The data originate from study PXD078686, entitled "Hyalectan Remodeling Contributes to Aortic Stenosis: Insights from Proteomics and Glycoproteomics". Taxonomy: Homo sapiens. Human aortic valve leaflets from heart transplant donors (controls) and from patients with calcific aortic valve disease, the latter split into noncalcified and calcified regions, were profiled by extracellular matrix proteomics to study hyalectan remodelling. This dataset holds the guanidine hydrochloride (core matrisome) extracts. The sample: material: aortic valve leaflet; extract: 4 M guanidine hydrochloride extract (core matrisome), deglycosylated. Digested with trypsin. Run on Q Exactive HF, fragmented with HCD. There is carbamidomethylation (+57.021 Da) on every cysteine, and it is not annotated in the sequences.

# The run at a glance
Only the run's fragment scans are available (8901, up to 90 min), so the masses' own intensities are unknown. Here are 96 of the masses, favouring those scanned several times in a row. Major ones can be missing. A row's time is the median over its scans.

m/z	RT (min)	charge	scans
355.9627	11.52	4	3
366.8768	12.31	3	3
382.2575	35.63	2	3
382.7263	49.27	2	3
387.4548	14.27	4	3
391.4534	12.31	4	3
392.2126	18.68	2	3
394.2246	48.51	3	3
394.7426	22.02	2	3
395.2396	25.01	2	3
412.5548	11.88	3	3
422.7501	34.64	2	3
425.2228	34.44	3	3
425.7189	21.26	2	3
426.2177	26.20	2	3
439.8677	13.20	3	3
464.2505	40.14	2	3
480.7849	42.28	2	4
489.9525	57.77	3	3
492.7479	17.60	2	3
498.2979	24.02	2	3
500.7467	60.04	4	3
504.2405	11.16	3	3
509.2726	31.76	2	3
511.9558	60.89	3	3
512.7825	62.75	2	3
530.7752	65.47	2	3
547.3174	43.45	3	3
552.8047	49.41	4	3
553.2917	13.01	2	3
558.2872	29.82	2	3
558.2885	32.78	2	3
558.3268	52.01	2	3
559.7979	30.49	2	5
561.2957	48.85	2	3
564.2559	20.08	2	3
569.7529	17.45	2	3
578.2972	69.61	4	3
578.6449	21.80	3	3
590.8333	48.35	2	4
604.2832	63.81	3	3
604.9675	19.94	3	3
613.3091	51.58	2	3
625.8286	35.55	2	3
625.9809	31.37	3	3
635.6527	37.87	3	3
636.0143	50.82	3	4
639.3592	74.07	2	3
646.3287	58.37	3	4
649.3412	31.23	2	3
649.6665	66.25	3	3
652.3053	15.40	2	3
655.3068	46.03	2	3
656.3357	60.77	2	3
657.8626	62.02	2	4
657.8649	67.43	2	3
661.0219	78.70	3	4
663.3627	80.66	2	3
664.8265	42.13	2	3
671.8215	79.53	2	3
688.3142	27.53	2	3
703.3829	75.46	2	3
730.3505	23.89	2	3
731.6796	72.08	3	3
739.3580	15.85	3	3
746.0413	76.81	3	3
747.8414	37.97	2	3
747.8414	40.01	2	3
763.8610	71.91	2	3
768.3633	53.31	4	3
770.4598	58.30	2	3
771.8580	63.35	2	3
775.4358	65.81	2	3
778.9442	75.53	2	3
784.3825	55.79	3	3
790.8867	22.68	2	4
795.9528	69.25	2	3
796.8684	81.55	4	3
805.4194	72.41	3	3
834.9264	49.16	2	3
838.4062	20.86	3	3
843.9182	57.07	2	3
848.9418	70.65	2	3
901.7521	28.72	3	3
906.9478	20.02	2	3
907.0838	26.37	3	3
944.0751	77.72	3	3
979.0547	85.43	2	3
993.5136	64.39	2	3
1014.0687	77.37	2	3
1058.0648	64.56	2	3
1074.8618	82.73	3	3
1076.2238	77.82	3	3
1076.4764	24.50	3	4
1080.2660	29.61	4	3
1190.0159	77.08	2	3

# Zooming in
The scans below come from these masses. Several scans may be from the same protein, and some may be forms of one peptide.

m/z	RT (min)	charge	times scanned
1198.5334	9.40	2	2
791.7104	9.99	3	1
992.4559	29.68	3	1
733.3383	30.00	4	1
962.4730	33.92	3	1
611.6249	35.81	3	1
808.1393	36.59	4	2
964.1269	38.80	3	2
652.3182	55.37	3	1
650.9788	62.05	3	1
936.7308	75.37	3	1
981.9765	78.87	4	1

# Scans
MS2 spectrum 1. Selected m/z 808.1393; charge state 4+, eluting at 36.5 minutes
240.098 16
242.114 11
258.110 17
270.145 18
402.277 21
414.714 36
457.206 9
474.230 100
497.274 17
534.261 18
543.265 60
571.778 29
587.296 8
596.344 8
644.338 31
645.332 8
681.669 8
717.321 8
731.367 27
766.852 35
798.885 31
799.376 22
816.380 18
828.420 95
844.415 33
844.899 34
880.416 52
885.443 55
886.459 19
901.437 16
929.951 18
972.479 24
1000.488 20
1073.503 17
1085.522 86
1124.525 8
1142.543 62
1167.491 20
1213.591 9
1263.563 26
Assigned peaks:
| m/z | ion |
|---|---|
| 474.230 | y4 |
| 644.338 | y6 |
| 731.367 | y7 |
| 828.420 | y8 |
| 414.714 | y8^2 |
| 885.443 | y9 |
| 972.479 | y10 |
| 1085.522 | y11 |
| 543.265 | y11^2 |
| 1142.543 | y12 |
| 571.778 | y12^2 |
| 1213.591 | y13 |
| 242.114 | b3 |
| 1263.563 | b14 |
| 717.321 | b16^2 |
| 766.852 | b17^2 |
| 816.380 | b18^2 |
| 844.899 | b19^2 |
| 880.416 | b20^2 |
| 929.951 | b21^2 |
| 457.206 | y4-17 |
| 534.261 | y11-18^2 |
| 1124.525 | y12-18 |
| 240.098 | int. GP[+15.9949]S-18 |
| 258.110 | int. GP[+15.9949]S |
| 270.145 | int. P[+15.9949]GV |
| 497.274 | int. P[+15.9949]GVVGA |
Interpretation: GPSGPP[+15.9949]GPDGNKGEP[+15.9949]GVVGAVGTAGP[+15.9949]SGPSGLP[+15.9949]GER
How sure: 30%

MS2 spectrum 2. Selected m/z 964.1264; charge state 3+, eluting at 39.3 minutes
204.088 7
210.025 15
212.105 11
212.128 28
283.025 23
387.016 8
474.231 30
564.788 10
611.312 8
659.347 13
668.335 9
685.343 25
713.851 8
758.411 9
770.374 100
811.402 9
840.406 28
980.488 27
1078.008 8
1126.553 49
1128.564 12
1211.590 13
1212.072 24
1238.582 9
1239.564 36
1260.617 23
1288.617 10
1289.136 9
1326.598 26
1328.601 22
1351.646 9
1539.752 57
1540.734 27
Assigned peaks:
| m/z | ion |
|---|---|
| 474.231 | y4 |
| 659.347 | y6 |
| 758.411 | y7 |
| 1128.564 | y11 |
| 564.788 | y11^2 |
| 685.343 | y14^2 |
| 713.851 | y15^2 |
| 1539.752 | y16 |
| 770.374 | y16^2 |
| 1126.553 | y23^2 |
| 1211.590 | y25^2 |
| 1288.617 | y27^2 |
| 1351.646 | b14 |
Interpretation: GEQGPP[+15.9949]GPP[+15.9949]GFQGLP[+15.9949]GPSGP[+15.9949]AGEVGKP[+15.9949]GER
How sure: 35%

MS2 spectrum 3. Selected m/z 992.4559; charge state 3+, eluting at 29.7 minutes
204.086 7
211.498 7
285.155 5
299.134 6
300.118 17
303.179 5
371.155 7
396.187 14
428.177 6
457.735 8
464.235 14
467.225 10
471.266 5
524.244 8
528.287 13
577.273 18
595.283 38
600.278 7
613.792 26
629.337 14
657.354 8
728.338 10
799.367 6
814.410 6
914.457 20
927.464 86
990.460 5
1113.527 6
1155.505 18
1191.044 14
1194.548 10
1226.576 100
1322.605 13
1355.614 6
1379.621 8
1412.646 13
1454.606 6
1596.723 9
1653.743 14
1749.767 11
Assigned peaks:
| m/z | ion |
|---|---|
| 303.179 | y3 |
| 471.266 | y5 |
| 528.287 | y6 |
| 629.337 | y7 |
| 814.410 | y9 |
| 927.464 | y10 |
| 464.235 | y10^2 |
| 1113.527 | y12 |
| 1226.576 | y13 |
| 613.792 | y13^2 |
| 1355.614 | y14 |
| 1412.646 | y15 |
| 1596.723 | y17 |
| 1653.743 | y18 |
| 1191.044 | y25^2 |
| 396.187 | b5 |
| 467.225 | b6 |
| 524.244 | b7 |
| 595.283 | b8 |
| 990.460 | b12 |
| 1194.548 | b14 |
| 1322.605 | b15 |
| 1379.621 | b16 |
| 1749.767 | b20 |
| 577.273 | b8-18 |
| 299.134 | int. QGP[+15.9949] |
| 300.118 | int. GEP[+15.9949] |
| 371.155 | int. P[+15.9949]AGE |
| 428.177 | int. EP[+15.9949]GQ |
| 600.278 | int. P[+15.9949]GPQGF |
Interpretation: GPP[+15.9949]GAAGAP[+15.9949]GPQGFQGP[+15.9949]AGEP[+15.9949]GEP[+15.9949]GQTGPAGAR
How sure: 65%

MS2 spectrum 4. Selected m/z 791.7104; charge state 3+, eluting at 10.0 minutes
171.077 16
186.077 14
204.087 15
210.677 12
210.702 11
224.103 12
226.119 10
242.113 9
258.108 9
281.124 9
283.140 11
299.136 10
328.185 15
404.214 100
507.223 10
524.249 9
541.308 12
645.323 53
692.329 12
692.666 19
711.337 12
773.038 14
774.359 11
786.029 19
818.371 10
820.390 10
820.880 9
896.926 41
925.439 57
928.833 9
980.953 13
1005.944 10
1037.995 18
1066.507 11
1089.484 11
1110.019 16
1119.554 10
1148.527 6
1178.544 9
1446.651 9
Assigned peaks:
| m/z | ion |
|---|---|
| 404.214 | y4 |
| 645.323 | y7 |
| 774.359 | y8 |
| 1089.484 | y12 |
| 896.926 | y20^2 |
| 925.439 | y21^2 |
| 1037.995 | y23^2 |
| 1066.507 | y24^2 |
| 711.337 | y24^3 |
| 1110.019 | y25^2 |
| 242.113 | b3 |
| 299.136 | b4 |
| 524.249 | b6 |
| 980.953 | y22-17^2 |
| 224.103 | b3-18 |
| 281.124 | b4-18 |
| 507.223 | b6-17 |
| 786.029 | precursor-17^3 |
| 171.077 | int. GP[+15.9949] |
| 226.119 | int. PQ |
| 258.108 | int. P[+15.9949]GS |
| 283.140 | int. GPQ |
Interpretation: GPSGPQGP[+15.9949]GGPPGPKGNSGEP[+15.9949]GAP[+15.9949]GSK
How sure: 20%
Lower-ranked matches: GPSGPQGPGGPP[+15.9949]GPKGNSGEP[+15.9949]GAP[+15.9949]GSK 20%

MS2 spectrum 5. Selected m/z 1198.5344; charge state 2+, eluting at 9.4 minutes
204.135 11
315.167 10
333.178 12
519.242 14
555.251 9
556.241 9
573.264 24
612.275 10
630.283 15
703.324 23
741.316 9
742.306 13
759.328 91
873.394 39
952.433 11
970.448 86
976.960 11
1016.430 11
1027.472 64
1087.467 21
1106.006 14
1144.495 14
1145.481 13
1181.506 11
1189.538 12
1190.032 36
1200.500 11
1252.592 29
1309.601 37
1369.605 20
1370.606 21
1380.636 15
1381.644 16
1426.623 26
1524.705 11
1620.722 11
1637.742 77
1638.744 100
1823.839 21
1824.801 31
Assigned peaks:
| m/z | ion |
|---|---|
| 204.135 | y2 |
| 333.178 | y3 |
| 519.242 | y5 |
| 703.324 | y7 |
| 873.394 | y9 |
| 970.448 | y10 |
| 1027.472 | y11 |
| 1252.592 | y13 |
| 1309.601 | y14 |
| 1380.636 | y15 |
| 1524.705 | y17 |
| 1637.742 | y18 |
| 573.264 | b6 |
| 630.283 | b7 |
| 759.328 | b8 |
| 1016.430 | b11 |
| 1087.467 | b12 |
| 1144.495 | b13 |
| 1369.605 | b15 |
| 1426.623 | b16 |
| 315.167 | y3-18 |
| 952.433 | y10-18 |
| 1620.722 | y18-17 |
| 555.251 | b6-18 |
| 556.241 | b6-17 |
| 612.275 | b7-18 |
| 741.316 | b8-18 |
| 742.306 | b8-17 |
| 1189.538 | precursor-18^2 |
| 1190.032 | precursor-17^2 |
| 1370.606 | b15+i |
| 1381.644 | y15+i |
| 1638.744 | y18+i |
Interpretation: GESGNKGEP[+15.9949]GSAGPQGPP[+15.9949]GPSGEEGK
How sure: 75%

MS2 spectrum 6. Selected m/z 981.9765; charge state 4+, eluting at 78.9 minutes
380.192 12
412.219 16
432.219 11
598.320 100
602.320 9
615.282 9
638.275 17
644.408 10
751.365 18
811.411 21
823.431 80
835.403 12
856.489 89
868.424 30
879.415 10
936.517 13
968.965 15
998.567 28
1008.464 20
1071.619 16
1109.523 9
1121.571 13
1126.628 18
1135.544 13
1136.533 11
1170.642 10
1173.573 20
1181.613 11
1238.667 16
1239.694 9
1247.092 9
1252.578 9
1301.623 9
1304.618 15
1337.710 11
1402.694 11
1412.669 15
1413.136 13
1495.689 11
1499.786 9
Assigned peaks: -
Interpretation: no confident match

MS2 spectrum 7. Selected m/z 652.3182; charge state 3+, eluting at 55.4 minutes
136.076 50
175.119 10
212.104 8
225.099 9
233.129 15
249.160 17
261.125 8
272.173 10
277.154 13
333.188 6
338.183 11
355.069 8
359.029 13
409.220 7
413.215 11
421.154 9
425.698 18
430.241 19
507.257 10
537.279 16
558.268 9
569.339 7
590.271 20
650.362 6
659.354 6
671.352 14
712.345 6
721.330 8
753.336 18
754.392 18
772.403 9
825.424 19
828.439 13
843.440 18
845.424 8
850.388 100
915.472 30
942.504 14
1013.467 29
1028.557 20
Assigned peaks:
| m/z | ion |
|---|---|
| 175.119 | y1 |
| 333.188 | y3 |
| 430.241 | y4 |
| 590.271 | y5 |
| 753.336 | y6 |
| 850.388 | y7 |
| 425.698 | y7^2 |
| 225.099 | b2 |
| 338.183 | b3 |
| 558.268 | b5 |
| 671.352 | b6 |
| 772.403 | b7 |
| 843.440 | b8 |
| 942.504 | b9 |
| 413.215 | y4-17 |
| 754.392 | b7-18 |
| 825.424 | b8-18 |
| 233.129 | int. YP-28 |
| 249.160 | int. LY-28 |
| 261.125 | int. YP |
| 277.154 | int. LY |
| 421.154 | int. PYC |
| 136.076 | immonium Y |
Interpretation: SHLYGITAVYPYCPTGR
How sure: 99%

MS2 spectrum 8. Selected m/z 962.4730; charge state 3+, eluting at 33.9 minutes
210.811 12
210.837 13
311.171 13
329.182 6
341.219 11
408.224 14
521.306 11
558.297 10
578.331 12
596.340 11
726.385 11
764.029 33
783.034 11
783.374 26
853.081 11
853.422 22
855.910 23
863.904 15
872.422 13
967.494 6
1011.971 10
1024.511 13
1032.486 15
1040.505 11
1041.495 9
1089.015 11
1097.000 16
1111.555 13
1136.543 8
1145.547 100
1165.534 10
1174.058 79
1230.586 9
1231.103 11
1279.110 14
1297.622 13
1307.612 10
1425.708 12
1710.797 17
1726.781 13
Assigned peaks: -
Interpretation: no peptide assigned

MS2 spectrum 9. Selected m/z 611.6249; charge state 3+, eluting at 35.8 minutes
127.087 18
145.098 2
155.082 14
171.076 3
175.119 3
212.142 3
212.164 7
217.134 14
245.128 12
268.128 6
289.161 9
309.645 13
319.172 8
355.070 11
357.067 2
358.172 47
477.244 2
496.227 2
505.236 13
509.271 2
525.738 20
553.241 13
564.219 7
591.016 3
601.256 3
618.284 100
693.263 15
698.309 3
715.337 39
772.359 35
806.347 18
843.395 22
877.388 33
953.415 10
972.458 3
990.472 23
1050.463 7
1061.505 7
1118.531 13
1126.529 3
Assigned peaks:
| m/z | ion |
|---|---|
| 175.119 | y1 |
| 319.172 | y3 |
| 505.236 | y5 |
| 618.284 | y6 |
| 309.645 | y6^2 |
| 715.337 | y7 |
| 358.172 | y7^2 |
| 772.359 | y8 |
| 843.395 | y9 |
| 155.082 | b2 |
| 268.128 | b3 |
| 553.241 | b6 |
| 877.388 | b10 |
| 990.472 | b11 |
| 1061.505 | b12 |
| 1118.531 | b13 |
| 601.256 | y6-17 |
| 698.309 | y7-17 |
| 972.458 | b11-18 |
| 127.087 | a2 |
| 171.076 | int. P[+15.9949]G |
| 509.271 | int. PP[+15.9949]GLAG |
Interpretation: GPP[+15.9949]GPMGPP[+15.9949]GLAGPP[+15.9949]GESGR
How sure: 65%

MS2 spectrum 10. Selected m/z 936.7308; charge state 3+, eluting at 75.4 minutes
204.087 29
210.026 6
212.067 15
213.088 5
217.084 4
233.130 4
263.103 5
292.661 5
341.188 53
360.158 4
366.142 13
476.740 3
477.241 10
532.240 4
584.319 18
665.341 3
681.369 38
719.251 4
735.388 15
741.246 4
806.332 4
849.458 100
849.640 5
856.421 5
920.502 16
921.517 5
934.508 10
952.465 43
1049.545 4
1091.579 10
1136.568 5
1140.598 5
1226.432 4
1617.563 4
Assigned peaks:
| m/z | ion |
|---|---|
| 584.319 | y6 |
| 292.661 | y6^2 |
| 681.369 | y7 |
| 341.188 | y7^2 |
| 849.458 | y9 |
| 920.502 | y10 |
| 1049.545 | y11 |
| 1136.568 | y12 |
| 263.103 | b2 |
| 1226.432 | b11 |
| 213.088 | int. PD |
| 217.084 | int. ES |
| 360.158 | int. PDF |
| 719.251 | int. PDFEDD |
Interpretation: FDMPDFEDDGGPYGESEAPAPPGPGTR
How sure: 90%

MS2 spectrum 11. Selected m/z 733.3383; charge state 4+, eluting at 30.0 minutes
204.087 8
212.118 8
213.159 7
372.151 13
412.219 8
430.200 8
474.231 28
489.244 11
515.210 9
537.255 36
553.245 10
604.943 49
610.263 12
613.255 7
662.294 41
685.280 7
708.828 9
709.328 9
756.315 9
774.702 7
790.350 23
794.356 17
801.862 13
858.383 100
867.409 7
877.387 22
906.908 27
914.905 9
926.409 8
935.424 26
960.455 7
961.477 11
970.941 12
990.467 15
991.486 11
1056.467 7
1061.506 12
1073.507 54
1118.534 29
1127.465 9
Assigned peaks:
| m/z | ion |
|---|---|
| 489.244 | y5 |
| 430.200 | y9^2 |
| 708.828 | y15^2 |
| 801.862 | y17^2 |
| 858.383 | y18^2 |
| 906.908 | y19^2 |
| 604.943 | y19^3 |
| 935.424 | y20^2 |
| 970.941 | y21^2 |
| 553.245 | b6 |
| 610.263 | b7 |
| 877.387 | b10 |
| 990.467 | b11 |
| 1061.506 | b12 |
| 1118.534 | b13 |
| 926.409 | y20-18^2 |
| 412.219 | int. P[+15.9949]GLAG |
| 515.210 | int. P[+15.9949]GAEGS |
| 709.328 | y15^2+i |
Interpretation: GPP[+15.9949]GPMGPP[+15.9949]GLAGPP[+15.9949]GESGREGAP[+15.9949]GAEGSP[+15.9949]GR
How sure: 30%

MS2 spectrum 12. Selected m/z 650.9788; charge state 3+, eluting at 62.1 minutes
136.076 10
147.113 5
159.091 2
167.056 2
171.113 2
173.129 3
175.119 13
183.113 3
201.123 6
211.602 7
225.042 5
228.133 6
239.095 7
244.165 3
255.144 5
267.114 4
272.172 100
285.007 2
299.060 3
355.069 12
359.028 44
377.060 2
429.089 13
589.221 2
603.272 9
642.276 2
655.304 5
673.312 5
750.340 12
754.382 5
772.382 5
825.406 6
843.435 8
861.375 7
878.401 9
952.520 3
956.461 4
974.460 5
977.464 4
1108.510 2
Assigned peaks:
| m/z | ion |
|---|---|
| 175.119 | y1 |
| 272.172 | y2 |
| 603.272 | y5 |
| 750.340 | y6 |
| 878.401 | y7 |
| 977.464 | y8 |
| 1108.510 | y9 |
| 171.113 | b2 |
| 673.312 | b7 |
| 772.382 | b8 |
| 974.460 | b10 |
| 255.144 | y2-17 |
| 861.375 | y7-17 |
| 655.304 | b7-18 |
| 825.406 | b9-18 |
| 244.165 | a3 |
| 228.133 | int. QV |
Interpretation: IGTDGTQVAMVQFTDDPR
How sure: 99%

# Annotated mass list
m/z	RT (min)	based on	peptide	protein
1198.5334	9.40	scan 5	GESGNKGEP[+15.9949]GSAGPQGPP[+15.9949]GPSGEEGK (uncertain)	COL1A2, if the peptide is right
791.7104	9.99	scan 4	GPSGPQGP[+15.9949]GGPPGPKGNSGEP[+15.9949]GAP[+15.9949]GSK (only a guess)	COL1A1, if the peptide is right
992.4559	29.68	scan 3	GPP[+15.9949]GAAGAP[+15.9949]GPQGFQGP[+15.9949]AGEP[+15.9949]GEP[+15.9949]GQTGPAGAR (uncertain)	COL1A2, if the peptide is right
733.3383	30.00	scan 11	GPP[+15.9949]GPMGPP[+15.9949]GLAGPP[+15.9949]GESGREGAP[+15.9949]GAEGSP[+15.9949]GR (only a guess)	COL1A1, if the peptide is right
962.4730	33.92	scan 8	unlabelled	-
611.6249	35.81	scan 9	GPP[+15.9949]GPMGPP[+15.9949]GLAGPP[+15.9949]GESGR (uncertain)	COL1A1, if the peptide is right
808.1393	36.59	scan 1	GPSGPP[+15.9949]GPDGNKGEP[+15.9949]GVVGAVGTAGP[+15.9949]SGPSGLP[+15.9949]GER (only a guess)	COL1A2, if the peptide is right
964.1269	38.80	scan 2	GEQGPP[+15.9949]GPP[+15.9949]GFQGLP[+15.9949]GPSGP[+15.9949]AGEVGKP[+15.9949]GER (only a guess)	COL1A2, if the peptide is right
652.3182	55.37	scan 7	SHLYGITAVYPYCPTGR	NID2
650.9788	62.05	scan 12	IGTDGTQVAMVQFTDDPR	COL14A1
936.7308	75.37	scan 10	FDMPDFEDDGGPYGESEAPAPPGPGTR	LTBP4
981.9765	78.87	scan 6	unlabelled	-